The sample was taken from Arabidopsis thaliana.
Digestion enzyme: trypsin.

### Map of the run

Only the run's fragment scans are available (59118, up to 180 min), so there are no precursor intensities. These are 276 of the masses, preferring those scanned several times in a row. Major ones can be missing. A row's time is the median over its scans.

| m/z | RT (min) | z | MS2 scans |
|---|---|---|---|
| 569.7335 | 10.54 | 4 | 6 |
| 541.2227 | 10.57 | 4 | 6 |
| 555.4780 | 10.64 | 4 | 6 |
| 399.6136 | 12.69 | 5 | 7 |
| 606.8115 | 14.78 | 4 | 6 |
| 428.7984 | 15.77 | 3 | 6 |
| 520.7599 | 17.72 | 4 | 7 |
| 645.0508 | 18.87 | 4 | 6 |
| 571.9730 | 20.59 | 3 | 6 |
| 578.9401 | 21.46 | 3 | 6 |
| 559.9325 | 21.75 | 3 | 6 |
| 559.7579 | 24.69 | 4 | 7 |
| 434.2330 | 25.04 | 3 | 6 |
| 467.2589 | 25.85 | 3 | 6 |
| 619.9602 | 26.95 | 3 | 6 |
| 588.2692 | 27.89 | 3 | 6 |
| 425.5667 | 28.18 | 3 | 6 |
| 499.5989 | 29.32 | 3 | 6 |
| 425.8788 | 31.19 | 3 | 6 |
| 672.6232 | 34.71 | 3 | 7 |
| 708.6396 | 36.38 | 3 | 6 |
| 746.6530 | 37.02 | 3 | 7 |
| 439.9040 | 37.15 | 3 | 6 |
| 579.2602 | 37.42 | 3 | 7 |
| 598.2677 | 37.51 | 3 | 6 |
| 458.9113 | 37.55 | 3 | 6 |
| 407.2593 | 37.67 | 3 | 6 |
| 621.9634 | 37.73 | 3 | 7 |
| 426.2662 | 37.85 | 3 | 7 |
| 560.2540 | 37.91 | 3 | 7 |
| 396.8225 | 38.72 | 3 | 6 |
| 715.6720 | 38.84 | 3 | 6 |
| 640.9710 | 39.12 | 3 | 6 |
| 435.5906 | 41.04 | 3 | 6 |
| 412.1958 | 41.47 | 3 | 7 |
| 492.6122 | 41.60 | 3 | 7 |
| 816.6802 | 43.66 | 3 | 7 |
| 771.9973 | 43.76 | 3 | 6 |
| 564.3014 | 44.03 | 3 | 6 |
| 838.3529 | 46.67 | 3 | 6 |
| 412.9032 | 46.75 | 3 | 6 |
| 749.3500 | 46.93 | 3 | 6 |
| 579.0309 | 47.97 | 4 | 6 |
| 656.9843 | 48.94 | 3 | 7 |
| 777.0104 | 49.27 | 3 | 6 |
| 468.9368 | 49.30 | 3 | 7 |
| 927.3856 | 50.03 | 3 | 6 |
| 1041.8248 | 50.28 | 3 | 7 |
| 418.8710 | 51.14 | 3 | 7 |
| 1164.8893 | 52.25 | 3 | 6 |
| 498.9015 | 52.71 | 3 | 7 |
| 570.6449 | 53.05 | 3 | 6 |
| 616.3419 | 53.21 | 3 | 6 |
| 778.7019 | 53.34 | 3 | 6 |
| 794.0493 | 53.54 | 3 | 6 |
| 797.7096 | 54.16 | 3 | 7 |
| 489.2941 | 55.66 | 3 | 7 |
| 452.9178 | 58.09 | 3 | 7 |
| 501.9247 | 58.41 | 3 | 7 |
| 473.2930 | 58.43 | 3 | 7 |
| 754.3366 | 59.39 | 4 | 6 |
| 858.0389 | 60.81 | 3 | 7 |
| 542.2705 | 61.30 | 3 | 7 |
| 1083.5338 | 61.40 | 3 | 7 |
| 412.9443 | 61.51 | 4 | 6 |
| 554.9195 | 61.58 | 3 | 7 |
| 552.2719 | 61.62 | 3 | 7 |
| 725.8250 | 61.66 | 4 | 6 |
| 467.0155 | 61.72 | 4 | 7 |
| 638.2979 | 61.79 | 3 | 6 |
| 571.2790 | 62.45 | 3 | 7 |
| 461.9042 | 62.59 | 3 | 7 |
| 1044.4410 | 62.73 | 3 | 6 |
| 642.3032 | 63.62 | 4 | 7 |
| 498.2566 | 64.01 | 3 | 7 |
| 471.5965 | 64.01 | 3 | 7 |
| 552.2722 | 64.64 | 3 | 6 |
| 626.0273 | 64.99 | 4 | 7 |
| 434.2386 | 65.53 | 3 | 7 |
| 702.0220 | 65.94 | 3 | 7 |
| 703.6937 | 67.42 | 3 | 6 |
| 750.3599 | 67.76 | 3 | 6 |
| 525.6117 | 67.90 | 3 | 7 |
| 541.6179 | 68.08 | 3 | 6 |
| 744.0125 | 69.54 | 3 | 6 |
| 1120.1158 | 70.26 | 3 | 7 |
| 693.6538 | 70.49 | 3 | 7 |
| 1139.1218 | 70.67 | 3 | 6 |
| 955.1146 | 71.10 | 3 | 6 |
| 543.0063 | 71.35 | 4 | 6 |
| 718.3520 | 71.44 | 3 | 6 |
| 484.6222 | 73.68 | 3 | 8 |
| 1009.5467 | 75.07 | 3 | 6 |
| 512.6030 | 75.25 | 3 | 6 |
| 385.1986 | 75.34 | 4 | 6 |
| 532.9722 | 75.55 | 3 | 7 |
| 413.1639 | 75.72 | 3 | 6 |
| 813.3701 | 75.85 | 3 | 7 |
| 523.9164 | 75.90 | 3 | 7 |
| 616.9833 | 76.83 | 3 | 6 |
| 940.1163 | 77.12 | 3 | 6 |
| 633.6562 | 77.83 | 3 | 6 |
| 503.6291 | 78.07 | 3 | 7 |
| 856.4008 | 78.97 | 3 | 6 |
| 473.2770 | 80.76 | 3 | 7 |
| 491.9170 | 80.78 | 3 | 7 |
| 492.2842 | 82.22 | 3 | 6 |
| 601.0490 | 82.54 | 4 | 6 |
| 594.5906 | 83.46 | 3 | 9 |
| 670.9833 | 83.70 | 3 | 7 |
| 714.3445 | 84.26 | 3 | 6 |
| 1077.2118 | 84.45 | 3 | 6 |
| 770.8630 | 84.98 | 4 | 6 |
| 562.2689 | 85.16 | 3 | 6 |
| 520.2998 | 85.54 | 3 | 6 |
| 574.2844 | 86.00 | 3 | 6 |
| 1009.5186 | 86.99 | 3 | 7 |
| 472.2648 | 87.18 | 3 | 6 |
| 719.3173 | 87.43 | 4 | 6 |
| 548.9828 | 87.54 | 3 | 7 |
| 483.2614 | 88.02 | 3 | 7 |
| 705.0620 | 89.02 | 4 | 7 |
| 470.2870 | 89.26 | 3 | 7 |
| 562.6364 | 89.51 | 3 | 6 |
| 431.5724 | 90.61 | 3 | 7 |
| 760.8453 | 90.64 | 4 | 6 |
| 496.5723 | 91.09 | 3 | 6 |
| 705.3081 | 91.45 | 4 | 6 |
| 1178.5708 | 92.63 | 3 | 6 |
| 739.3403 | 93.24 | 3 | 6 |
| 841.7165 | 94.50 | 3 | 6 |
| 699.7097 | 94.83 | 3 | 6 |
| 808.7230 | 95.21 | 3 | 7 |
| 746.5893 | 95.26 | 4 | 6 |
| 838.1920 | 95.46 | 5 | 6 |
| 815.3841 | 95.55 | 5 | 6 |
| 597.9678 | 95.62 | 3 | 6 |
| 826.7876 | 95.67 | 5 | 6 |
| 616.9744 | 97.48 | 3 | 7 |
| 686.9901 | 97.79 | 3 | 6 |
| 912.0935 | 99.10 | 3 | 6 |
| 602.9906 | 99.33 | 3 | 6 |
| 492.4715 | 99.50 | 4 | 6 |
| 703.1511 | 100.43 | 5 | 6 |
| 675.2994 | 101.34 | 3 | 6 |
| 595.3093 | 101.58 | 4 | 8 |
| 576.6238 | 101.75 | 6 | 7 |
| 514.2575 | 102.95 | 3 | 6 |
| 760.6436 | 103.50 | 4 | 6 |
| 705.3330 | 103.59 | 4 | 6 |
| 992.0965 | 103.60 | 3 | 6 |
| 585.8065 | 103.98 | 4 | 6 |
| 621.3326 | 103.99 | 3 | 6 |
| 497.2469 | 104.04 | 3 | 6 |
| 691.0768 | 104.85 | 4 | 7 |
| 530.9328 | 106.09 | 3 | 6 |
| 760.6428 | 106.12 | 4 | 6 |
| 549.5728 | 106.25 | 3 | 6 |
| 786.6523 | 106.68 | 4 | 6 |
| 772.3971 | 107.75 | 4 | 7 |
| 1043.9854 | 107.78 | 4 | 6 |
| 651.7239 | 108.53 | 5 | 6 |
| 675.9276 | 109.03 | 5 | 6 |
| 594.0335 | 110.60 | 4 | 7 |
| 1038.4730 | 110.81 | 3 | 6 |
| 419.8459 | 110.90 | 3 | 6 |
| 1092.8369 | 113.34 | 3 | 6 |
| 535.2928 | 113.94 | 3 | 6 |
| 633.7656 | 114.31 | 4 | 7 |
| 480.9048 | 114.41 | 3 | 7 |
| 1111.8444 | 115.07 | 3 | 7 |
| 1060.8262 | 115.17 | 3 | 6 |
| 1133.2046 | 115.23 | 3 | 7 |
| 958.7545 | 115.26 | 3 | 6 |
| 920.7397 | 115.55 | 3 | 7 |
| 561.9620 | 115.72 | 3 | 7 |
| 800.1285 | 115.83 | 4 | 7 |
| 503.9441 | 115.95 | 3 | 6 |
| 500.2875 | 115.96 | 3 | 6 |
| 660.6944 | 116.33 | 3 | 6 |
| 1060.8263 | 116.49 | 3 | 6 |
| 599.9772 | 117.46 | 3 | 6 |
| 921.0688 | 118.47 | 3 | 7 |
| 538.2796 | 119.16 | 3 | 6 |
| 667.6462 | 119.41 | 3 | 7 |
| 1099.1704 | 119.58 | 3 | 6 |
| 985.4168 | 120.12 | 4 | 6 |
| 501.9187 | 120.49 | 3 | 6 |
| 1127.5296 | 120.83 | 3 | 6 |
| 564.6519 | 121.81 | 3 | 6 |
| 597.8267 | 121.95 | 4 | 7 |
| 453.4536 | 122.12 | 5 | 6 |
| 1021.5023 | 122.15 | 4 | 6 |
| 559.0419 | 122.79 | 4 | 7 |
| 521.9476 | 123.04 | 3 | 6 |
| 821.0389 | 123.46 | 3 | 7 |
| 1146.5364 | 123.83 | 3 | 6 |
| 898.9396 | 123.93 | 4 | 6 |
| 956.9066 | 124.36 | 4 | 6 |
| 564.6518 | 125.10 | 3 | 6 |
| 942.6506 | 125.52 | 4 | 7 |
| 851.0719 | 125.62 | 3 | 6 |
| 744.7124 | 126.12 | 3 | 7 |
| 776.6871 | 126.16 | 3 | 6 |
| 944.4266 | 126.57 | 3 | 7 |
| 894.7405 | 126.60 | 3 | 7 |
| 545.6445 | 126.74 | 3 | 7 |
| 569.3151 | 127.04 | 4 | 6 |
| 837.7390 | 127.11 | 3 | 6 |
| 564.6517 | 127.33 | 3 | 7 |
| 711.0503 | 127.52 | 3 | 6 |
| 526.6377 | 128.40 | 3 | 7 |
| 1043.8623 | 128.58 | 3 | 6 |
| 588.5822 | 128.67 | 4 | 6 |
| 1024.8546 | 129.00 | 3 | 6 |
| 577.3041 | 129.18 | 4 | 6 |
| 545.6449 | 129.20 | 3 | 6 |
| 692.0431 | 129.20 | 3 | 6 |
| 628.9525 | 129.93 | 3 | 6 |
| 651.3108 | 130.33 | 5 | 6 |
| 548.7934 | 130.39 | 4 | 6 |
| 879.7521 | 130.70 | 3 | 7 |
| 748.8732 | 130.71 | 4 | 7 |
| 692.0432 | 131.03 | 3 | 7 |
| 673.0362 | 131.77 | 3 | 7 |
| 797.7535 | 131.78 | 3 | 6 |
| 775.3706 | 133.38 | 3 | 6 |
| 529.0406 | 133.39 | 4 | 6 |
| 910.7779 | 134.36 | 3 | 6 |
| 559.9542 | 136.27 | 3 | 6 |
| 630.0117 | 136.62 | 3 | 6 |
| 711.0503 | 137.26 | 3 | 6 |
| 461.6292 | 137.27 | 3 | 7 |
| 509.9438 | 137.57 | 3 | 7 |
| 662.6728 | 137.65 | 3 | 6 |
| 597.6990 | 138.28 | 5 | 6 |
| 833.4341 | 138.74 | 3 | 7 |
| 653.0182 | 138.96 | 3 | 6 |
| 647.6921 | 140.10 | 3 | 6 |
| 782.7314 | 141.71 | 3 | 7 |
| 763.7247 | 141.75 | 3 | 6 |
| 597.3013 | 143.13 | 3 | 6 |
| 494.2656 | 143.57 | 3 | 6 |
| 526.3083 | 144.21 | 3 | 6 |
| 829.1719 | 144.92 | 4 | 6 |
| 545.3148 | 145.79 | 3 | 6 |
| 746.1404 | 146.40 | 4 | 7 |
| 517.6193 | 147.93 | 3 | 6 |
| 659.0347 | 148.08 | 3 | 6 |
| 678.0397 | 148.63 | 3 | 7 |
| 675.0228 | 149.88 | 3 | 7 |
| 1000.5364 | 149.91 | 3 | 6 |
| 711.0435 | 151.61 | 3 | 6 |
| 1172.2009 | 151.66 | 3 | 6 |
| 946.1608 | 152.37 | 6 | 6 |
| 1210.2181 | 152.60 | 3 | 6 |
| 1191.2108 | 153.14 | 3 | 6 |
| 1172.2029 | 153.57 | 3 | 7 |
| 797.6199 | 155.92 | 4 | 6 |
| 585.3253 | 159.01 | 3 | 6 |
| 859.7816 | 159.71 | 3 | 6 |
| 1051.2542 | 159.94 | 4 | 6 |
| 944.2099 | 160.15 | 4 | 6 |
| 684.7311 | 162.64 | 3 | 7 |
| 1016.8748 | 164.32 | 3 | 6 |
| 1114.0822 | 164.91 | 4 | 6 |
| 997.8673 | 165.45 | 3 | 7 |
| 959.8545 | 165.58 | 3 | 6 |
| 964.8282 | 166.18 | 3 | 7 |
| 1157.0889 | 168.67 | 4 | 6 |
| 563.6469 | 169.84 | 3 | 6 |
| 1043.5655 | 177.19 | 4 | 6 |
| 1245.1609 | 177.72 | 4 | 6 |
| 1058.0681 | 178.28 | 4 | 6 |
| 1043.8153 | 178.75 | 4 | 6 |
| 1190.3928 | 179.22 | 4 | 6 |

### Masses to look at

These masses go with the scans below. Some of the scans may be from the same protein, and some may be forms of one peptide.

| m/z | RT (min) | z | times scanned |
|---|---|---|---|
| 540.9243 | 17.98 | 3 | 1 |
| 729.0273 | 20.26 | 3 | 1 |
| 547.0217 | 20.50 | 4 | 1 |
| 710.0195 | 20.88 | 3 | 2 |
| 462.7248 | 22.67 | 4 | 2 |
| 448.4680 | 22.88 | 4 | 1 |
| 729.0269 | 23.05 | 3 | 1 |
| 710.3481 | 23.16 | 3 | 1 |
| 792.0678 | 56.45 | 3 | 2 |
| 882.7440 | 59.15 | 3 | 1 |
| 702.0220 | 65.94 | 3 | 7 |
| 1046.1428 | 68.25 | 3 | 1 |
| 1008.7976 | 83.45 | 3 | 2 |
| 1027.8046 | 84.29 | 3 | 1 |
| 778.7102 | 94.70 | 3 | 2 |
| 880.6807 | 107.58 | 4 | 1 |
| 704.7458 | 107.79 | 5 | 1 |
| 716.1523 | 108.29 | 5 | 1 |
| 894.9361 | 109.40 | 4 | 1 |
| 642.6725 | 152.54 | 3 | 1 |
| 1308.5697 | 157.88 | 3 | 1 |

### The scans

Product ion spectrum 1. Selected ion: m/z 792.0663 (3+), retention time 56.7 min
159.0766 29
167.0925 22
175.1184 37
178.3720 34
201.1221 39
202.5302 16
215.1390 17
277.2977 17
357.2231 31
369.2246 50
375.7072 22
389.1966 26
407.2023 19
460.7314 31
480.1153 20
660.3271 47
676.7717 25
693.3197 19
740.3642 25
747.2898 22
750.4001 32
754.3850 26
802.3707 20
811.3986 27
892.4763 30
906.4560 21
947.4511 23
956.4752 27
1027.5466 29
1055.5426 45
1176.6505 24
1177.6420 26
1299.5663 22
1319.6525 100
Peaks accounted for: 175.12 y1, 201.12 TV internal, 369.22 y3, 375.71 y6++, 660.33 y12++, 750.40 y6, 754.39 b7, 892.48 y8, 956.48 b9, 1027.55 a10, 1055.54 b10, 1319.65 y12
Top hit: NREPSVATTVPSQDAAHMLPPR - probable

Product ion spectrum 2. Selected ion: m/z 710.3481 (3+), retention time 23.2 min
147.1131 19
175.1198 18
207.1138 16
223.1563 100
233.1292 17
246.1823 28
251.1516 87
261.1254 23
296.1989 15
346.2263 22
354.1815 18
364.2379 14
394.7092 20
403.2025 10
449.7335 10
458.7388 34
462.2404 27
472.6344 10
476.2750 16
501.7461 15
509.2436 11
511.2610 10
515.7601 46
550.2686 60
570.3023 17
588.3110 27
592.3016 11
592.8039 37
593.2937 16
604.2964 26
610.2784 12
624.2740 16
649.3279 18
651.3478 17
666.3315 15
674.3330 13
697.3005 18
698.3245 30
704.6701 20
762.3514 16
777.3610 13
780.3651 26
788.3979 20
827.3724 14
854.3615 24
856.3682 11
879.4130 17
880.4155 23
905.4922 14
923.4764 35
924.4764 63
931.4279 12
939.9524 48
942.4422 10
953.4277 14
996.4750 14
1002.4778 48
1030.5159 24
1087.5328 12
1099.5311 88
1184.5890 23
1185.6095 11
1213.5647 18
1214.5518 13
Peaks accounted for: 147.11 y1, 223.16 a2, 246.18 y2, 251.15 b2, 346.23 b3-H2O, 364.24 b3, 394.71 b7++, 449.73 b8-H2O++, 458.74 b8++, 476.28 y4, 501.75 y9++, 515.76 b9++, 550.27 y10++, 604.30 b11-NH3++, 651.35 b6, 704.67 p-NH3+++, 777.36 y7, 788.40 b7, 827.37 b15++, 931.43 y17-NH3++, 939.95 y17++, 942.44 b17++, 996.48 y18++, 1002.48 y9, 1030.52 b9, 1099.53 y10, 1213.56 y11
Top hit: HILATN(+0.98)HQNPPQADDTEVK - probable

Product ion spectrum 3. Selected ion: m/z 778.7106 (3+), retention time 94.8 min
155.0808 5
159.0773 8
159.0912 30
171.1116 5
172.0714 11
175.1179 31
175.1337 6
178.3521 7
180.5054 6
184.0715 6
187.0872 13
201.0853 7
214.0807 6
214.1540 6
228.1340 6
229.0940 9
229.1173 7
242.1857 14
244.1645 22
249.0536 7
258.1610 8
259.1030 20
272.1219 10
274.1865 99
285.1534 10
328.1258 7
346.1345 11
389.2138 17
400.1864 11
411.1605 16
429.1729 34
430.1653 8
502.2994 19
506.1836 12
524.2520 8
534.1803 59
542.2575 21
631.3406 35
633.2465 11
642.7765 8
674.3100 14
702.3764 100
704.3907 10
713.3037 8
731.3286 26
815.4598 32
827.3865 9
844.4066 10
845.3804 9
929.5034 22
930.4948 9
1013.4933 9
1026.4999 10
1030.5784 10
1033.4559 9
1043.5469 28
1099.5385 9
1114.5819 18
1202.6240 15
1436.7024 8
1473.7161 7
Peaks accounted for: 159.08 SA internal, 171.11 GL internal, 172.07 NG internal, 175.12 y1, 201.09 AE internal, 228.13 LN internal, 229.09 NN internal, 229.12 LD internal, 259.10 b2, 274.19 y2, 285.15 LNG internal, 328.13 b3-H2O, 346.13 b3, 389.21 y3, 429.17 b4-H2O, 502.30 y4, 542.26 b5-H2O, 631.34 y5, 674.31 b6, 702.38 y6, 731.33 b7, 815.46 y7, 827.39 b8-NH3, 844.41 b8, 929.50 y8, 1043.55 y9, 1114.58 y10
Top hit: (+57.02)-SNSTLNGLDSSSANNLAELDVR - likely

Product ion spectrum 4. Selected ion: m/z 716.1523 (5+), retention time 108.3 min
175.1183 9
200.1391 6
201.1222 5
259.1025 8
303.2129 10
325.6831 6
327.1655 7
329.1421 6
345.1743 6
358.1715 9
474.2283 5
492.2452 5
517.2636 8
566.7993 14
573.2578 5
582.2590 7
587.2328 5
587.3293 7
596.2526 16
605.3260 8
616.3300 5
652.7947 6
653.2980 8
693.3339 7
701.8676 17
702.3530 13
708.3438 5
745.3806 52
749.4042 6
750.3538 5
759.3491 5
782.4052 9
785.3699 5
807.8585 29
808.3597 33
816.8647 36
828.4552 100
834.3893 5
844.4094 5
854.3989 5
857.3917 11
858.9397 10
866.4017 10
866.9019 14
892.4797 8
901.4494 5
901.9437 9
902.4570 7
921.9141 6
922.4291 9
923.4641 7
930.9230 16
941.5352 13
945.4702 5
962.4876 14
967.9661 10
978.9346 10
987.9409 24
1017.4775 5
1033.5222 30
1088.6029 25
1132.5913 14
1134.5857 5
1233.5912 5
Peaks accounted for: 175.12 y1, 201.12 IS internal, 259.10 SGN internal, 303.21 y2, 329.14 b3, 358.17 SGNV internal, 517.26 y9++, 566.80 y10++, 596.25 b11++, 616.33 y11++, 652.79 b12++, 653.30 b12++ M+1, 701.87 y13++, 745.38 y14++, 759.35 b14++, 807.86 b15-H2O++, 808.36 b15-H2O++ M+1, 816.86 b15++, 857.39 b16-H2O++, 858.94 y16++, 866.40 b16++, 866.90 b16++ M+1, 921.91 b17-H2O++, 923.46 y17++, 930.92 b17++, 962.49 y8, 978.93 b18-H2O++, 987.94 b18++, 1033.52 y9, 1132.59 y10
Top hit: (+57.02)-EAAGISHEDSHIVNDVENISGNVVASNETLDKR - possible; EAAGISH(+57.02)EDSHIVNDVENISGNVVASNETLDKR - unlikely; EAAGISHEDSH(+57.02)IVNDVENISGNVVASNETLDKR - unlikely
Positional isomers that this scan does not fully resolve.

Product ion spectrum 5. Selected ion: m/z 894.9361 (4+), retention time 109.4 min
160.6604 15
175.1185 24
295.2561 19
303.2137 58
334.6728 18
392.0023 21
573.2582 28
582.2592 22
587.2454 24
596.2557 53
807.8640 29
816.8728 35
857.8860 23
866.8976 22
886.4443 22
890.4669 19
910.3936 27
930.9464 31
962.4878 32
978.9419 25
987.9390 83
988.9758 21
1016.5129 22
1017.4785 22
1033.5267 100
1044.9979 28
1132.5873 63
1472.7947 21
Peaks accounted for: 175.12 y1, 303.21 y2, 587.25 b11-H2O++, 596.26 b11++, 807.86 b15-H2O++, 816.87 b15++, 857.89 b16-NH3++, 910.39 b9, 962.49 y8, 978.94 b18-H2O++, 987.94 b18++, 1016.51 y9-NH3, 1033.53 y9, 1132.59 y10
Top hit: EAAGISHEDSH(+57.02)IVNDVENISGNVVASNETLDKR - unlikely; EAAGISH(+57.02)EDSHIVNDVENISGNVVASNETLDKR - unlikely
Positional isomers that this scan does not fully resolve.

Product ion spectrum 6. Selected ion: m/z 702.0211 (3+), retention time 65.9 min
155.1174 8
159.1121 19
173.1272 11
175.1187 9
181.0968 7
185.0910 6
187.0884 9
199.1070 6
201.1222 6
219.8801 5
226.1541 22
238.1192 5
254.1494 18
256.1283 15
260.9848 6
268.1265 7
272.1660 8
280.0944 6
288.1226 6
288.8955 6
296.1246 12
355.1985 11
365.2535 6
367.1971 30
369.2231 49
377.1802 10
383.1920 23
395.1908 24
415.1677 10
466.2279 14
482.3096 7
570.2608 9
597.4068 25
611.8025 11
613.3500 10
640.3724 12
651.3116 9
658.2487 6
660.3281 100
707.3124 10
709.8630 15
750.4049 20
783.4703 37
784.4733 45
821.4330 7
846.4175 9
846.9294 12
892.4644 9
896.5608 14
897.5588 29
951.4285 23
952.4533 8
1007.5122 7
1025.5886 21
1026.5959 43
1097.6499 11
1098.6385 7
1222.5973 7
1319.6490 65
Compared with scan 1, this peptide measures about 270.14 Da lighter. Recurring here: scan 1's y1, y3, y6, y12 and y12++.
Peaks accounted for: 173.13 TV-CO internal, 175.12 y1, 185.09 PS internal, 199.11 a2, 201.12 TV internal, 296.12 b3-H2O, 355.20 PSVA internal, 367.20 y6-NH3++, 369.22 y3, 395.19 b4-H2O, 466.23 b5-H2O, 482.31 y4, 611.80 y11++, 613.35 y5, 660.33 y12++, 709.86 y13++, 750.40 y6, 1007.51 y9, 1222.60 y11, 1319.65 y12
Top hit: EPSVATTVPSQDAAHMLPPR - confident

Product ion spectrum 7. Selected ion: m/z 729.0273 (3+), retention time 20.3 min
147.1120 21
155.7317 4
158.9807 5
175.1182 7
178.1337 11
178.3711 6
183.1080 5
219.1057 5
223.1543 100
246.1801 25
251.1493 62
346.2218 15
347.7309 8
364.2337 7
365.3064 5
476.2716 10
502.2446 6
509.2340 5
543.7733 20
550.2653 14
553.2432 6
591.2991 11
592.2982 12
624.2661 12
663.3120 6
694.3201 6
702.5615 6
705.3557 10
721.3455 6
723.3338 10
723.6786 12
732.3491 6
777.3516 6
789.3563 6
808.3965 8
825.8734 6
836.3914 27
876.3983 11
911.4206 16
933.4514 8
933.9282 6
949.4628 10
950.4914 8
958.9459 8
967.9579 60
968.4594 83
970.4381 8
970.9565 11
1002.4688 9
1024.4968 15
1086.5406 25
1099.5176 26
Compared with scan 2, this peptide measures about 56.04 Da heavier. Shared peaks include scan 2's b3, y1, y2, y4, y7, y9, y10 and y10++. Moved by the same mass, divided by the ion's charge: scan 2's b9 to 1086.54, b9++ to 543.77, y17++ to 967.96, y18++ to 1024.50.
Peaks accounted for: 147.11 y1, 223.15 a2, 246.18 y2, 251.15 b2, 346.22 b3-H2O, 364.23 b3, 476.27 y4, 509.23 PPQAD internal, 543.77 b9++, 550.27 y10++, 591.30 y5, 592.30 b10++, 777.35 y7, 911.42 y16++, 958.95 y17-H2O++, 967.96 y17++, 968.46 y17++ M+1, 970.44 b17++, 1002.47 y9, 1024.50 y18++, 1086.54 b9, 1099.52 y10
Top hit: HILATNH(+57.02)QNPPQADDTEVK - likely

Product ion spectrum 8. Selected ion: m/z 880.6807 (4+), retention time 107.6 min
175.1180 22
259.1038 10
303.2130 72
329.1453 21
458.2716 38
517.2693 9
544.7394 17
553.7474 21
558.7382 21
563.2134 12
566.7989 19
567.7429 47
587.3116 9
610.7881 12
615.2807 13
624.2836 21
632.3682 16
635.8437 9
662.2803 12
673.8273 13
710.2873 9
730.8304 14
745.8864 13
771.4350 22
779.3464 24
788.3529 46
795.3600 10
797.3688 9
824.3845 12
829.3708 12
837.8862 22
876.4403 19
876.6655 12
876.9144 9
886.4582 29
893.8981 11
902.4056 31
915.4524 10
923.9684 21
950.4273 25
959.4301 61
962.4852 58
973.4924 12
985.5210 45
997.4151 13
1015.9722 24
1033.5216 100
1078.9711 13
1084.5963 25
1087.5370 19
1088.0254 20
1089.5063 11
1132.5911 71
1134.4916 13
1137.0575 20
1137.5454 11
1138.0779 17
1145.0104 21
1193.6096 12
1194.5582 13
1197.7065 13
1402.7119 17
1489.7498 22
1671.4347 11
Peaks accounted for: 175.12 y1, 259.10 SGN internal, 303.21 y2, 329.15 b4, 517.27 y9++, 558.74 b11-H2O++, 566.80 y10++, 567.74 b11++, 615.28 b12-H2O++, 624.28 b12++, 632.37 y5, 730.83 b14++, 779.35 b15-H2O++, 788.35 b15++, 795.36 b8, 829.37 b16-NH3++, 837.89 b16++, 893.90 b17-NH3++, 902.41 b17++, 950.43 b18-H2O++, 959.43 b18++, 962.49 y8, 997.42 b10, 1015.97 b19++, 1033.52 y9, 1087.54 y20++, 1132.59 y10, 1137.06 y21++, 1145.01 b22++, 1193.61 y22++, 1194.56 b23++, 1402.71 y13, 1489.75 y14
Top hit: EAAGISHEDSHIVNDVENISGNVVASNETLDKR - confident

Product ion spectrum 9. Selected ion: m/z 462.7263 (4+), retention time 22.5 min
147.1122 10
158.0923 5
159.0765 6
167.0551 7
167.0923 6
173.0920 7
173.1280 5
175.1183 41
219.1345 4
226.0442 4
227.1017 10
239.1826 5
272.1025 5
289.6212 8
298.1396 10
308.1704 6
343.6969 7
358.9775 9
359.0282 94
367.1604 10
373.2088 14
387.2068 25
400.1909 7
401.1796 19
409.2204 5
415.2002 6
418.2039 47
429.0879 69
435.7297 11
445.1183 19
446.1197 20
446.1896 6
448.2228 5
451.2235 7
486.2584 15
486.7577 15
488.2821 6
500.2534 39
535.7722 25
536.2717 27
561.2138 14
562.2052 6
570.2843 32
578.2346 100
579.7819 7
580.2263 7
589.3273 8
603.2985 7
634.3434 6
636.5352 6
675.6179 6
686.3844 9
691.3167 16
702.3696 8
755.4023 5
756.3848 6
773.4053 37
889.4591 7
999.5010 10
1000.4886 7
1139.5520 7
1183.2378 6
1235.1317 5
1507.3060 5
Peaks accounted for: 158.09 y1-NH3, 159.08 SA internal, 175.12 y1, 227.10 PE internal, 289.62 y4++, 298.14 APE internal, 308.17 b3, 387.21 b7++, 400.19 y3-H2O, 401.18 y3-NH3, 418.20 y3, 435.73 b8++, 500.25 b9++, 535.77 b10++, 536.27 b10++ M+1, 561.21 y4-NH3, 570.28 b11-H2O++, 578.23 y4, 691.32 y5, 702.37 b6, 773.41 b7, 999.50 b9, 1139.55 b11-H2O
Top hit: LGHIH(+57.02)SAPEASLC(+57.02)QDR - unlikely; (+57.02)-LGHIHSAPEASLC(+57.02)QDR - unlikely; LGH(+57.02)IHSAPEASLC(+57.02)QDR - unlikely
Positional isomers that this scan does not fully resolve.

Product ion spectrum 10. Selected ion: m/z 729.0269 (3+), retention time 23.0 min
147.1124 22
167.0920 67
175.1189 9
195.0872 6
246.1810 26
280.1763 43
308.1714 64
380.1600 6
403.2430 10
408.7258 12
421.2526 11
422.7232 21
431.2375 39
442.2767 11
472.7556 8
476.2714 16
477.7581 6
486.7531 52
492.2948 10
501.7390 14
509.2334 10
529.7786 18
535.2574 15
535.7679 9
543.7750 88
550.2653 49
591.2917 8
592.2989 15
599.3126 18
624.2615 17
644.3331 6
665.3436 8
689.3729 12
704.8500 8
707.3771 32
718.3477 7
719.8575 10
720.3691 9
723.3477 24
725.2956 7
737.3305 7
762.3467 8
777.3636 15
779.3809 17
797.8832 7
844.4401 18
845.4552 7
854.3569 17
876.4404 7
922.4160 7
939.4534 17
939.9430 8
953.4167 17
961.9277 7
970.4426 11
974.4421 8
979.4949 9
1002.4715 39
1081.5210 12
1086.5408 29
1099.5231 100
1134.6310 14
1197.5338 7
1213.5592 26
Against scan 2, the neutral mass is about 56.04 Da heavier. Shared peaks include scan 2's y2, y4, y7, y9, y9++, y10, y10++ and y11. Moved by the same mass, divided by the ion's charge: scan 2's b6 to 707.38, b7 to 844.44, b7++ to 422.72, b8++ to 486.75, b9 to 1086.54.
Peaks accounted for: 147.11 y1, 167.09 a1, 246.18 y2, 280.18 a2, 308.17 b2, 403.24 b3-H2O, 421.25 b3, 422.72 b7++, 476.27 y4, 486.75 b8++, 492.29 b4, 501.74 y9++, 509.23 PPQAD internal, 535.26 b9-NH3++, 543.78 b9++, 550.27 y10++, 591.29 y5, 592.30 b10++, 624.26 PPQADD internal, 689.37 b6-H2O, 704.85 b12++, 707.38 b6, 723.35 p-NH3+++, 777.36 y7, 797.88 b14++, 844.44 b7, 939.45 y17++, 961.93 b17-NH3++, 970.44 b17++, 1002.47 y9, 1081.52 y10-H2O, 1086.54 b9, 1099.52 y10, 1213.56 y11
Top hit: H(+57.02)ILATNHQNPPQADDTEVK - likely; (+57.02)-HILATNHQNPPQADDTEVK - unlikely
Positional isomers that this scan does not fully resolve.

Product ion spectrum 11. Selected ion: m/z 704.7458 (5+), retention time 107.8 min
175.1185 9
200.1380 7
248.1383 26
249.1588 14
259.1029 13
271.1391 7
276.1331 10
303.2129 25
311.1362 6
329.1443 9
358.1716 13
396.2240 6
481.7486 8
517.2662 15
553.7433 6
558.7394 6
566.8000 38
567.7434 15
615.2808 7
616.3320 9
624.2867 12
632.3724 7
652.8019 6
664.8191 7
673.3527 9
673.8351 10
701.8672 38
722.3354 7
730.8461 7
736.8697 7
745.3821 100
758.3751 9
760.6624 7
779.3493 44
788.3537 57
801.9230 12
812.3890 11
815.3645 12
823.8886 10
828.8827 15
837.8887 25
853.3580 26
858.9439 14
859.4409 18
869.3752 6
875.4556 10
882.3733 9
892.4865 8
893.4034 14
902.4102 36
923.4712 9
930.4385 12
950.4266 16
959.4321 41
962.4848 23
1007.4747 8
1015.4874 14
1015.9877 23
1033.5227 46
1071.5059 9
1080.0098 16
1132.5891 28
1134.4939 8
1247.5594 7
Same neutral mass as scan 8, in a different charge state and at about the same time. Shared peaks include scan 8's y1, y2, y5, y8, y9, y9++, y10 and y10++.
Peaks accounted for: 175.12 y1, 259.10 SGN internal, 271.14 GNV internal, 303.21 y2, 311.14 b4-H2O, 329.14 b4, 358.17 SGNV internal, 481.75 y8++, 517.27 y9++, 558.74 b11-H2O++, 566.80 y10++, 567.74 b11++, 615.28 b12-H2O++, 616.33 y11++, 624.29 b12++, 632.37 y5, 664.82 b13-H2O++, 673.35 y12++, 701.87 y13++, 722.34 b14-NH3++, 730.85 b14++, 736.87 y14-NH3++, 745.38 y14++, 758.38 y21+++, 779.35 b15-H2O++, 788.35 b15++, 801.92 y15++, 828.88 b16-H2O++, 837.89 b16++, 858.94 y16++, 859.44 y16++ M+1, 875.46 y7, 893.40 b17-H2O++, 902.41 b17++, 923.47 y17++, 950.43 b18-H2O++, 959.43 b18++, 962.48 y8, 1033.52 y9, 1132.59 y10, 1247.56 b12
Top hit: EAAGISHEDSHIVNDVENISGNVVASNETLDKR - confident

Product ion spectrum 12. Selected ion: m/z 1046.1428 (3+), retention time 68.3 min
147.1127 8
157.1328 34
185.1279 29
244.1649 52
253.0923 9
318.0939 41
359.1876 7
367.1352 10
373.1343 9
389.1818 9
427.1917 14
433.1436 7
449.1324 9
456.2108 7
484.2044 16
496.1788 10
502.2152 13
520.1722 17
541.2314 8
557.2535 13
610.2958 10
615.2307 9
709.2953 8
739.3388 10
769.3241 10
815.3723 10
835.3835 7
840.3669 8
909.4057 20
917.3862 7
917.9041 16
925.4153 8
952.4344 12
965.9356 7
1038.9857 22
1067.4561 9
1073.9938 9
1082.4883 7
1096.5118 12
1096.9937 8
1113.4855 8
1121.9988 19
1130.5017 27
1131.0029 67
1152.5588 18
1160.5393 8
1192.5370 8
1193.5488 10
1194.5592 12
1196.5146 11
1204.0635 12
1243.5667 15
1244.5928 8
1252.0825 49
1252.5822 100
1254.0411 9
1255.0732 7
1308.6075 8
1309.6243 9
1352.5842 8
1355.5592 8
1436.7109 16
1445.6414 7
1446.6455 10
Peaks accounted for: 147.11 y1, 157.13 a2, 185.13 b2, 244.16 y2, 318.09 SDD internal, 359.19 y3, 367.14 NHD internal, 389.18 PYQ internal, 427.19 PSGAN internal, 449.13 SDDM internal, 484.20 b5-H2O, 496.18 ENHD internal, 502.22 b5, 610.30 y5, 739.34 y6, 952.43 y8, 1038.99 y19++, 1152.56 y10, 1194.56 y23-H2O++, 1243.57 y24-NH3++, 1252.08 y24++, 1252.58 y24++ M+1, 1255.07 b25-NH3++, 1308.61 y25-H2O++, 1436.71 y14, 1446.65 b28++
Top hit: ALSDDMPSGANPYQHDGAGVSLNVENHDPK at M+1 - likely; ALSDDMPSGAN(+0.98)PYQHDGAGVSLNVENHDPK - unlikely
The 1 Da shift has two readings: isotope or deamidation.

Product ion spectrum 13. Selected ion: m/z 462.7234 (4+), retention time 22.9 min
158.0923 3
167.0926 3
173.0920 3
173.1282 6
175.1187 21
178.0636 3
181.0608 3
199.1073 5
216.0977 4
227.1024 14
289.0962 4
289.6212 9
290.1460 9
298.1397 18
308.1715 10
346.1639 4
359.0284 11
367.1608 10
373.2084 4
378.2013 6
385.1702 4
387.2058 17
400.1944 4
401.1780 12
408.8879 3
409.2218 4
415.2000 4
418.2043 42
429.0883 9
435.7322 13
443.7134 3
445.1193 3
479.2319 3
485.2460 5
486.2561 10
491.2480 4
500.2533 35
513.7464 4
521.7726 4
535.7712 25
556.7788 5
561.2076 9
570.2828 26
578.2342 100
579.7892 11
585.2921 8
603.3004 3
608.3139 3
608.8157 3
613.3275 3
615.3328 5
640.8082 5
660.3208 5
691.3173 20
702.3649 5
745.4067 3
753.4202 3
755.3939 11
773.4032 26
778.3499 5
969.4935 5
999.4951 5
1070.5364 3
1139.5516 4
Peaks accounted for: 158.09 y1-NH3, 175.12 y1, 199.11 PE-CO internal, 227.10 PE internal, 289.10 C(+57.02)Q internal, 289.62 y4++, 290.15 y2, 298.14 APE internal, 308.17 b3, 346.16 y5++, 378.20 b7-H2O++, 385.17 SAPE internal, 387.21 b7++, 400.19 y3-H2O, 401.18 y3-NH3, 418.20 y3, 435.73 b8++, 491.25 b9-H2O++, 500.25 b9++, 535.77 b10++, 561.21 y4-NH3, 570.28 b11-H2O++, 578.23 y4, 615.33 b5, 691.32 y5, 702.36 b6, 745.41 a7, 755.39 b7-H2O, 773.40 b7, 778.35 y6, 999.50 b9, 1070.54 b10, 1139.55 b11-H2O
Top hit: LGHIH(+57.02)SAPEASLC(+57.02)QDR - unlikely; LGH(+57.02)IHSAPEASLC(+57.02)QDR - unlikely; (+57.02)-LGHIHSAPEASLC(+57.02)QDR - unlikely
Positional isomers that this scan does not fully resolve.

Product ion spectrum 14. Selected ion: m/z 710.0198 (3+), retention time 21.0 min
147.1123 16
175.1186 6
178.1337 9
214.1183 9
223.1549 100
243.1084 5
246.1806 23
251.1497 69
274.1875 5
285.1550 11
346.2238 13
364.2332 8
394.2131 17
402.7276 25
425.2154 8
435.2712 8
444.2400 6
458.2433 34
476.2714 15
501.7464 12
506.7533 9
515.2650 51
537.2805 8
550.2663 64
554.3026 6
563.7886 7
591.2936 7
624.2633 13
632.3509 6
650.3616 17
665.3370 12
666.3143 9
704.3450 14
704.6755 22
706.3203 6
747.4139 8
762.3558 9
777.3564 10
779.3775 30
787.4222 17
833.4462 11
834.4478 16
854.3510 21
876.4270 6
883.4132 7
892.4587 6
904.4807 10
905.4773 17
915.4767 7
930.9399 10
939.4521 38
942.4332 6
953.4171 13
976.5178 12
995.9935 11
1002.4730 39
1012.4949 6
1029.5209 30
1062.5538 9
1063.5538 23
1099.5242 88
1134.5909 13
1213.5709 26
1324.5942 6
Against scan 2, this peptide measures about 0.98 Da lighter. Shared peaks include scan 2's y1, y2, y4, y7, y9, y10, y10++ and y11. Moved by the same mass, divided by the ion's charge: that scan's b6 to 650.36, b7 to 787.42, b7++ to 394.21, b8++ to 458.24, b9 to 1029.52.
Peaks accounted for: 147.11 y1, 223.15 a2, 243.11 QN internal, 246.18 y2, 251.15 b2, 346.22 b3-H2O, 364.23 b3, 394.21 b7++, 435.27 b4, 458.24 b8++, 476.27 y4, 506.75 b9-NH3++, 515.27 b9++, 550.27 y10++, 563.79 b10++, 591.29 y5, 624.26 PPQADD internal, 632.35 b6-H2O, 650.36 b6, 704.35 p-NH3+++, 704.68 p-NH3+++ M+1, 706.32 y6, 777.36 y7, 787.42 b7, 915.48 b8, 930.94 y17-NH3++, 939.45 y17++, 995.99 y18++, 1002.47 y9, 1012.49 b9-NH3, 1029.52 b9, 1099.52 y10, 1213.57 y11, 1324.59 y12-NH3
Top hit: HILATNHQNPPQADDTEVK - confident

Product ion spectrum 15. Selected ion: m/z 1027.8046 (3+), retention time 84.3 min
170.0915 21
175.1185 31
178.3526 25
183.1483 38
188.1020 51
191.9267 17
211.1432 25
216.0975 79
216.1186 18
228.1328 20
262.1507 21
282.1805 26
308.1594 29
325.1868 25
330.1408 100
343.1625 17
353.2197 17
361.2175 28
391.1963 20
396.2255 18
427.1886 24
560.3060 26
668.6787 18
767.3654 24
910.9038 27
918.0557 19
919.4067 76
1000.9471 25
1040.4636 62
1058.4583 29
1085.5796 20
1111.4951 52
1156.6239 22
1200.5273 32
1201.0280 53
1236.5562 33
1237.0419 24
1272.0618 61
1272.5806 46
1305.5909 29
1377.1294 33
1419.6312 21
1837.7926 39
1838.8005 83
Peaks accounted for: 175.12 y1, 183.15 PI-CO internal, 188.10 a2, 211.14 PI internal, 216.10 b2, 228.13 IN internal, 262.15 y2, 282.18 PIA internal, 325.19 NPI internal, 330.14 b3, 343.16 DIN internal, 353.22 PIAA internal, 361.22 y3, 391.20 INY internal, 396.23 ANPI internal, 427.19 b4, 767.37 y7, 910.90 y18-NH3++, 919.41 y18++, 1000.95 y19++, 1040.46 y10, 1111.50 y11, 1200.53 y23++, 1201.03 y23++ M+1, 1305.59 y13, 1419.63 y14, 1837.79 y18, 1838.80 y18 M+1
Top hit: (+57.02)-SANPIAAGDINYPTGYNGHAGSEFGSDVSR - possible

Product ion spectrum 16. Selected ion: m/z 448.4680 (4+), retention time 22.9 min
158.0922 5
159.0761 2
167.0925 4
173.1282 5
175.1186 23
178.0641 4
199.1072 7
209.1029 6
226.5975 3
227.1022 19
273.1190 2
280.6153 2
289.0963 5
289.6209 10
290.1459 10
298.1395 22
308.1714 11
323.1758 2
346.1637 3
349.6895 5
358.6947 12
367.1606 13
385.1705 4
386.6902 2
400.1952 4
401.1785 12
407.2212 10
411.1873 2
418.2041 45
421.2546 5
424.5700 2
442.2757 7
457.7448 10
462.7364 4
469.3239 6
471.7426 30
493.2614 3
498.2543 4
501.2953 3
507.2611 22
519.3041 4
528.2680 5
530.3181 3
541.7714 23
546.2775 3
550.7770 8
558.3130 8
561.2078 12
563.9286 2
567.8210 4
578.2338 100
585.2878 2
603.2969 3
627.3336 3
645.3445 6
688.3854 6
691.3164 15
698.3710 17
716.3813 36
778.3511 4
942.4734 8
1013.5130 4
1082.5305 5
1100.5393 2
Peaks accounted for: 158.09 y1-NH3, 159.08 SA internal, 175.12 y1, 199.11 PE-CO internal, 227.10 PE internal, 273.12 y2-NH3, 280.62 y4-H2O++, 289.10 C(+57.02)Q internal, 289.62 y4++, 290.15 y2, 298.14 APE internal, 308.17 b3, 323.18 b6++, 346.16 y5++, 349.69 b7-H2O++, 358.69 b7++, 385.17 SAPE internal, 400.20 y3-H2O, 401.18 y3-NH3, 407.22 b8++, 418.20 y3, 421.25 b4, 462.74 b9-H2O++, 471.74 b9++, 498.25 b10-H2O++, 507.26 b10++, 530.32 a5, 541.77 b11-H2O++, 550.78 b11++, 558.31 b5, 561.21 y4-NH3, 578.23 y4, 627.33 b6-H2O, 645.34 b6, 688.39 a7, 691.32 y5, 698.37 b7-H2O, 716.38 b7, 778.35 y6, 942.47 b9, 1013.51 b10, 1082.53 b11-H2O, 1100.54 b11
Top hit: LGHIHSAPEASLC(+57.02)QDR - probable

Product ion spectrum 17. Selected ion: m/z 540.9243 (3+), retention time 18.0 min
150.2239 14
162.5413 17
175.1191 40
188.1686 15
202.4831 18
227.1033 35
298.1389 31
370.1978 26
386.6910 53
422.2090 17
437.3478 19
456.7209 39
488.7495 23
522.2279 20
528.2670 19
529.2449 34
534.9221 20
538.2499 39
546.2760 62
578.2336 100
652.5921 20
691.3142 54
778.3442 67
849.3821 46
Against scan 16, the neutral mass is about 170.09 Da lighter. Recurring here: that scan's y1, y4, y5 and y6. Shifted by that mass, divided by the ion's charge: scan 16's b7 to 546.28 (b5 here), b9++ to 386.69 (b7++ here), b10++ to 422.21 (b8++ here).
Peaks accounted for: 175.12 y1, 227.10 PE internal, 298.14 APE internal, 370.20 b3-H2O, 386.69 b7++, 422.21 b8++, 456.72 b9-H2O++, 528.27 b5-H2O, 529.24 y9-H2O++, 534.92 p-H2O+++, 538.25 y9++, 546.28 b5, 578.23 y4, 691.31 y5, 778.34 y6, 849.38 y7
Top hit: HIHSAPEASLC(+57.02)QDR - probable

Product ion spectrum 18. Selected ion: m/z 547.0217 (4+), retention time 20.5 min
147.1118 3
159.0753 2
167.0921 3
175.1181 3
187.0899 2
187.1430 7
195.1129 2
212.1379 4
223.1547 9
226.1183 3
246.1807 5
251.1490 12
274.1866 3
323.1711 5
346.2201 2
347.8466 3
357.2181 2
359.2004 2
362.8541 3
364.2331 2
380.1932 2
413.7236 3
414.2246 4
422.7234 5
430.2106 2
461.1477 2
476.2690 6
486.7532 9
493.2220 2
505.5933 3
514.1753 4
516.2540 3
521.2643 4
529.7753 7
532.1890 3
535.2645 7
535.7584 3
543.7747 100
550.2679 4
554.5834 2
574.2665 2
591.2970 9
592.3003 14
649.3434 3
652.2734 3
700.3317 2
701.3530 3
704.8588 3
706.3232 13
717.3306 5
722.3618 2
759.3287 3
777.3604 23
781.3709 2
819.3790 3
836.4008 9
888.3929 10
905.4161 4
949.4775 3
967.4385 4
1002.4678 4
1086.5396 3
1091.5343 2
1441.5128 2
Compared with scan 14, this peptide measures about 57.02 Da heavier. Recurring here: that scan's y1, y2, y4, y5, y6, y7, y9 and y10++. Moved by the same mass, divided by the ion's charge: that scan's b7++ to 422.72, b8++ to 486.75, b9 to 1086.54, b9++ to 543.77, b10++ to 592.30.
Peaks accounted for: 147.11 y1, 195.11 PP internal, 223.15 a2, 226.12 PQ internal, 246.18 y2, 251.15 b2, 323.17 PPQ internal, 346.22 b3-H2O, 362.85 b9+++, 364.23 b3, 422.72 b7++, 461.15 DDTE internal, 476.27 y4, 486.75 b8++, 493.22 y9-NH3++, 535.26 b9-NH3++, 543.77 b9++, 550.27 y10++, 574.27 y5-NH3, 591.30 y5, 592.30 b10++, 704.86 b12++, 706.32 y6, 777.36 y7, 888.39 y8-NH3, 905.42 y8, 1002.47 y9, 1086.54 b9
Top hit: HILATNH(+57.02)QNPPQADDTEVK - likely

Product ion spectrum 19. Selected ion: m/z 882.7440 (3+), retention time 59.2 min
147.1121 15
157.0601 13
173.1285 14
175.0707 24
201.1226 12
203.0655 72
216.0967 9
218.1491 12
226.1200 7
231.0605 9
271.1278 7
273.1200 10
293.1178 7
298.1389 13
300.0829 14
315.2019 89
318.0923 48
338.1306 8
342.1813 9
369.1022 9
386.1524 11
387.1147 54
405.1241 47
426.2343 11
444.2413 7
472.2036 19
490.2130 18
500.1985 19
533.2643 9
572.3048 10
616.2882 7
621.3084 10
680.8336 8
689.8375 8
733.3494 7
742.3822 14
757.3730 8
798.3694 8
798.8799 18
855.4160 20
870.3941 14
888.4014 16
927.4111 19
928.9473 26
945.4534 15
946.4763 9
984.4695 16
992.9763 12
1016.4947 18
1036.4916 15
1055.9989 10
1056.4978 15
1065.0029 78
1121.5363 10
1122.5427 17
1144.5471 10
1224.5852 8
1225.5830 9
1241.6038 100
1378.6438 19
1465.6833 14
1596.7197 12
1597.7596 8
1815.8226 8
Peaks accounted for: 147.11 y1, 175.07 a2, 201.12 y2-NH3, 203.07 b2, 216.10 SQ internal, 218.15 y2, 231.06 DD internal, 273.12 GSQ internal, 298.14 EPA internal, 300.08 b3-H2O, 315.20 y3, 318.09 b3, 387.11 b4-H2O, 405.12 b4, 426.23 y4-H2O, 444.24 y4, 500.20 b5-H2O, 572.30 y5, 621.31 y12++, 680.83 y13-H2O++, 689.84 y13++, 733.35 y14++, 757.37 y7, 798.88 y15++, 855.42 y16++, 928.95 y17++, 945.45 y9, 984.47 y18-NH3++, 992.98 y18++, 1016.49 y10, 1036.49 y19++, 1056.00 y20-H2O++, 1056.50 y20-NH3++, 1065.00 y20++, 1121.54 y21++, 1144.55 y11, 1224.59 y12-NH3, 1225.58 y12-NH3 M+1, 1241.60 y12, 1378.64 y13, 1465.68 y14, 1596.72 y15
Top hit: SDDSLGSQFLMSHPQASTGQQEPAK - confident

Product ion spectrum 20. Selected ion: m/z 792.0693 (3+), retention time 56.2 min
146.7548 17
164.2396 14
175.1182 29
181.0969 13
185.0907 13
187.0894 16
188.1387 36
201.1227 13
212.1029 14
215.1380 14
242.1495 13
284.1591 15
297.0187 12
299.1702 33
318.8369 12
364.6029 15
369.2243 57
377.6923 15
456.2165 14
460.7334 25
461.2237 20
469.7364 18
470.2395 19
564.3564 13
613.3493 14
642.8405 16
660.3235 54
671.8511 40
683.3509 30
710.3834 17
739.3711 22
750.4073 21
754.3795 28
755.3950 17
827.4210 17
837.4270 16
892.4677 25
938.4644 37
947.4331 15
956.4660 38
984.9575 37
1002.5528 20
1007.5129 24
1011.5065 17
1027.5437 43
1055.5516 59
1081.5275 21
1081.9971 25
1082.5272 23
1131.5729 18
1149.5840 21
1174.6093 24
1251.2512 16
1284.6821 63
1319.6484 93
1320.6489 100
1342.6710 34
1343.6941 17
Same precursor as scan 1 and at about the same time. Recurring here: that scan's b9, b10, y1, y3, y6, y8, y12 and y12++.
Peaks accounted for: 175.12 y1, 284.16 PSV internal, 369.22 y3, 377.69 b7++, 469.74 b9-H2O++, 470.24 b9-NH3++, 613.35 y5, 660.32 y12++, 683.35 b6, 750.41 y6, 754.38 b7, 837.43 b8-H2O, 892.47 y8, 938.46 b9-H2O, 956.47 b9, 1007.51 y9, 1027.54 a10, 1055.55 b10, 1319.65 y12, 1320.65 y12 M+1
Top hit: NREPSVATTVPSQDAAHMLPPR - probable

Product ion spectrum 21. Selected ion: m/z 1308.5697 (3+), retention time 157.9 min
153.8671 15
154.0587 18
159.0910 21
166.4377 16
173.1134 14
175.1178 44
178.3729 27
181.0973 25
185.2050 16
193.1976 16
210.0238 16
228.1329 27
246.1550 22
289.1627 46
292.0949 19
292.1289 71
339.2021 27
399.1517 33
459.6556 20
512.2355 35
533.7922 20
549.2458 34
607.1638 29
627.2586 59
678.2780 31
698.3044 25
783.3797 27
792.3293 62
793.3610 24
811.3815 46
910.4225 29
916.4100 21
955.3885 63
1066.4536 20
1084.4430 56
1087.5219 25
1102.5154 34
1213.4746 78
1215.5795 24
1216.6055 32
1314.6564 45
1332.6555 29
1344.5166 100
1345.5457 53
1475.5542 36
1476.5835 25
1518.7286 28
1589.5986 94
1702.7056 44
Peaks accounted for: 175.12 y1, 228.13 LN internal, 289.16 y2, 292.13 b2, 339.20 QLP internal, 399.15 PGED internal, 512.24 PGEDL internal, 549.25 y4, 627.26 PGEDLD internal, 678.28 y5, 792.33 y6, 955.39 y7, 1084.44 y8, 1102.52 b10, 1213.47 y9, 1215.58 b11, 1314.66 b12, 1344.52 y10, 1345.55 y22-NH3++, 1475.55 y11, 1589.60 y12, 1702.71 y13
Top hit: YQLPGEDLDALVSVSC(+57.02)DEDLLNMMEEYNEMENR at M+2 - confident

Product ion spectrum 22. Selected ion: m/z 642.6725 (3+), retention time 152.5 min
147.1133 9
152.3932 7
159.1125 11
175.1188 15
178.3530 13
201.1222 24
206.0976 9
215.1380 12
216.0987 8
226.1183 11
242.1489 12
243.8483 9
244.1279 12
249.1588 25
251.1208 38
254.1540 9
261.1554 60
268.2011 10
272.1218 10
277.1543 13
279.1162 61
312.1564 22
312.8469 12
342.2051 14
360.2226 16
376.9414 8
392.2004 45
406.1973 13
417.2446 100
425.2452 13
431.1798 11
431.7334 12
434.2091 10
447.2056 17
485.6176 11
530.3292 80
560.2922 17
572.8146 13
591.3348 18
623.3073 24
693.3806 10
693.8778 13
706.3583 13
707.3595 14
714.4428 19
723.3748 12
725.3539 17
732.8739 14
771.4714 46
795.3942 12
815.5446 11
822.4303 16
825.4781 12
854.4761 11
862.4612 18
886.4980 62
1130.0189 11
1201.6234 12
Peaks accounted for: 147.11 y1, 242.15 GAL internal, 244.13 y2-NH3, 251.12 a2, 261.16 y2, 279.12 b2, 360.22 y3, 392.20 b3, 417.24 y4, 431.18 SDLD internal, 530.33 y5, 707.36 b6-H2O, 714.44 y7, 771.47 y8, 886.50 y9
Top hit: MFLFSVSDLDGALLGVNK - confident

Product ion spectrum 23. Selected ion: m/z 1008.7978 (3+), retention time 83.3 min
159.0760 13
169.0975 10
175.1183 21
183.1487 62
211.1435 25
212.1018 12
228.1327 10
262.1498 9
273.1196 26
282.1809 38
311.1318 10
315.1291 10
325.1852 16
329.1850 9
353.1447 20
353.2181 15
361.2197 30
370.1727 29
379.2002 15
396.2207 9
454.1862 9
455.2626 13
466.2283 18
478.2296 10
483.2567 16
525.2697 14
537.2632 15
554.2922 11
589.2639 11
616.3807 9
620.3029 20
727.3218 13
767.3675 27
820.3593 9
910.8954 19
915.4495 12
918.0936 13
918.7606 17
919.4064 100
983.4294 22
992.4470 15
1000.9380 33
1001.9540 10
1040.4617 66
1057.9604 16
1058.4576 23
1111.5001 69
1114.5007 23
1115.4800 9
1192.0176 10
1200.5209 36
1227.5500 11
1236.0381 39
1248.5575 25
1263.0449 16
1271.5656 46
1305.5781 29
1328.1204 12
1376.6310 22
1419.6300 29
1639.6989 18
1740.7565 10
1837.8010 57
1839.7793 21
Peaks accounted for: 159.08 b2, 175.12 y1, 183.15 PI-CO internal, 211.14 PI internal, 212.10 NP internal, 228.13 IN internal, 262.15 y2, 273.12 b3, 282.18 PIA internal, 315.13 AAGD internal, 325.19 NPI internal, 353.14 b4-NH3, 353.22 PIAA internal, 361.22 y3, 370.17 b4, 396.22 ANPI internal, 455.26 a5, 466.23 b5-NH3, 483.26 b5, 525.27 PIAAGD internal, 537.26 b6-NH3, 554.29 b6, 620.30 y6, 767.37 y7, 820.36 y16++, 910.90 y18-NH3++, 918.09 y27+++, 919.41 y18++, 983.43 y9, 1000.94 y19++, 1040.46 y10, 1057.96 y20++, 1058.46 y20++ M+1, 1111.50 y11, 1114.50 y21++, 1192.02 y23-NH3++, 1200.52 y23++, 1236.04 y24++, 1248.56 y12, 1263.04 y25-NH3++, 1271.57 y25++, 1305.58 y13, 1328.12 y26++, 1376.63 y27++, 1419.63 y14, 1639.70 y16, 1740.76 y17, 1837.80 y18
Top hit: SANPIAAGDINYPTGYNGHAGSEFGSDVSR - confident

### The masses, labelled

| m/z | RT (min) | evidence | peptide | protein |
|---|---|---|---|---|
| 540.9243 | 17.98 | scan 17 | HIHSAPEASLC(+57.02)QDR | Protein kinase domain-containing protein (A0A5S9UQU0) |
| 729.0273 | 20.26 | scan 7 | HILATNH(+57.02)QNPPQADDTEVK (uncertain) | Protein kinase domain-containing protein (A0A5S9UQU0), if the peptide is right |
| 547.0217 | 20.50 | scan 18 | HILATNH(+57.02)QNPPQADDTEVK (uncertain) | Protein kinase domain-containing protein (A0A5S9UQU0), if the peptide is right |
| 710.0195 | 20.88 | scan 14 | HILATNHQNPPQADDTEVK | Protein kinase domain-containing protein (A0A5S9UQU0) |
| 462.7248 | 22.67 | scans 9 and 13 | LGHIH(+57.02)SAPEASLC(+57.02)QDR (only a guess) | Protein kinase domain-containing protein (A0A5S9UQU0), if the peptide is right |
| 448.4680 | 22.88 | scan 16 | LGHIHSAPEASLC(+57.02)QDR | Protein kinase domain-containing protein (A0A5S9UQU0) |
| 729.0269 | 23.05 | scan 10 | H(+57.02)ILATNHQNPPQADDTEVK (site uncertain) | Protein kinase domain-containing protein (A0A5S9UQU0) |
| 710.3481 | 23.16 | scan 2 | HILATN(+0.98)HQNPPQADDTEVK | Protein kinase domain-containing protein (A0A5S9UQU0) |
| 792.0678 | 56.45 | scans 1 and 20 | NREPSVATTVPSQDAAHMLPPR | Protein kinase domain-containing protein (A0A5S9UQU0) |
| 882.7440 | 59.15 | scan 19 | SDDSLGSQFLMSHPQASTGQQEPAK | Protein kinase domain-containing protein (A0A5S9UQU0) |
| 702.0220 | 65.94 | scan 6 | EPSVATTVPSQDAAHMLPPR | Protein kinase domain-containing protein (A0A5S9UQU0) |
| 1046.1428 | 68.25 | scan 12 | ALSDDMPSGANPYQHDGAGVSLNVENHDPK at M+1 (uncertain) | Protein kinase domain-containing protein (A0A5S9UQU0) |
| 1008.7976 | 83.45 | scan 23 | SANPIAAGDINYPTGYNGHAGSEFGSDVSR | Protein kinase domain-containing protein (A0A5S9UQU0) |
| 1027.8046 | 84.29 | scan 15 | (+57.02)-SANPIAAGDINYPTGYNGHAGSEFGSDVSR (only a guess) | Protein kinase domain-containing protein (A0A5S9UQU0), if the peptide is right |
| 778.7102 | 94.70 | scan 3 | (+57.02)-SNSTLNGLDSSSANNLAELDVR (uncertain) | Protein kinase domain-containing protein (A0A5S9UQU0), if the peptide is right |
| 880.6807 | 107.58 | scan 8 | EAAGISHEDSHIVNDVENISGNVVASNETLDKR | Protein kinase domain-containing protein (A0A5S9UQU0) |
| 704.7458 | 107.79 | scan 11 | EAAGISHEDSHIVNDVENISGNVVASNETLDKR | Protein kinase domain-containing protein (A0A5S9UQU0) |
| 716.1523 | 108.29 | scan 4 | (+57.02)-EAAGISHEDSHIVNDVENISGNVVASNETLDKR (only a guess) | Protein kinase domain-containing protein (A0A5S9UQU0), if the peptide is right |
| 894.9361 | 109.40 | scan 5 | EAAGISHEDSH(+57.02)IVNDVENISGNVVASNETLDKR (only a guess) | Protein kinase domain-containing protein (A0A5S9UQU0), if the peptide is right |
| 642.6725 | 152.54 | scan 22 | MFLFSVSDLDGALLGVNK | Protein kinase domain-containing protein (A0A5S9UQU0) |
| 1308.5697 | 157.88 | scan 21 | YQLPGEDLDALVSVSC(+57.02)DEDLLNMMEEYNEMENR at M+2 | Protein kinase domain-containing protein (A0A5S9UQU0) |

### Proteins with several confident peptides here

- Scans 1, 2, 6, 8, 10, 11, 12, 14, 16, 17, 19, 20, 21, 22 and 23: 11 peptides of Protein kinase domain-containing protein (At1g16270, A0A5S9UQU0). These scans cover residues 75-104, 129-144, 221-253, 261-278, 486-526, 611-668 and 722-751 of its 1147 residues. Scans 3, 4, 5, 7, 9, 13, 15 and 18 may belong here too.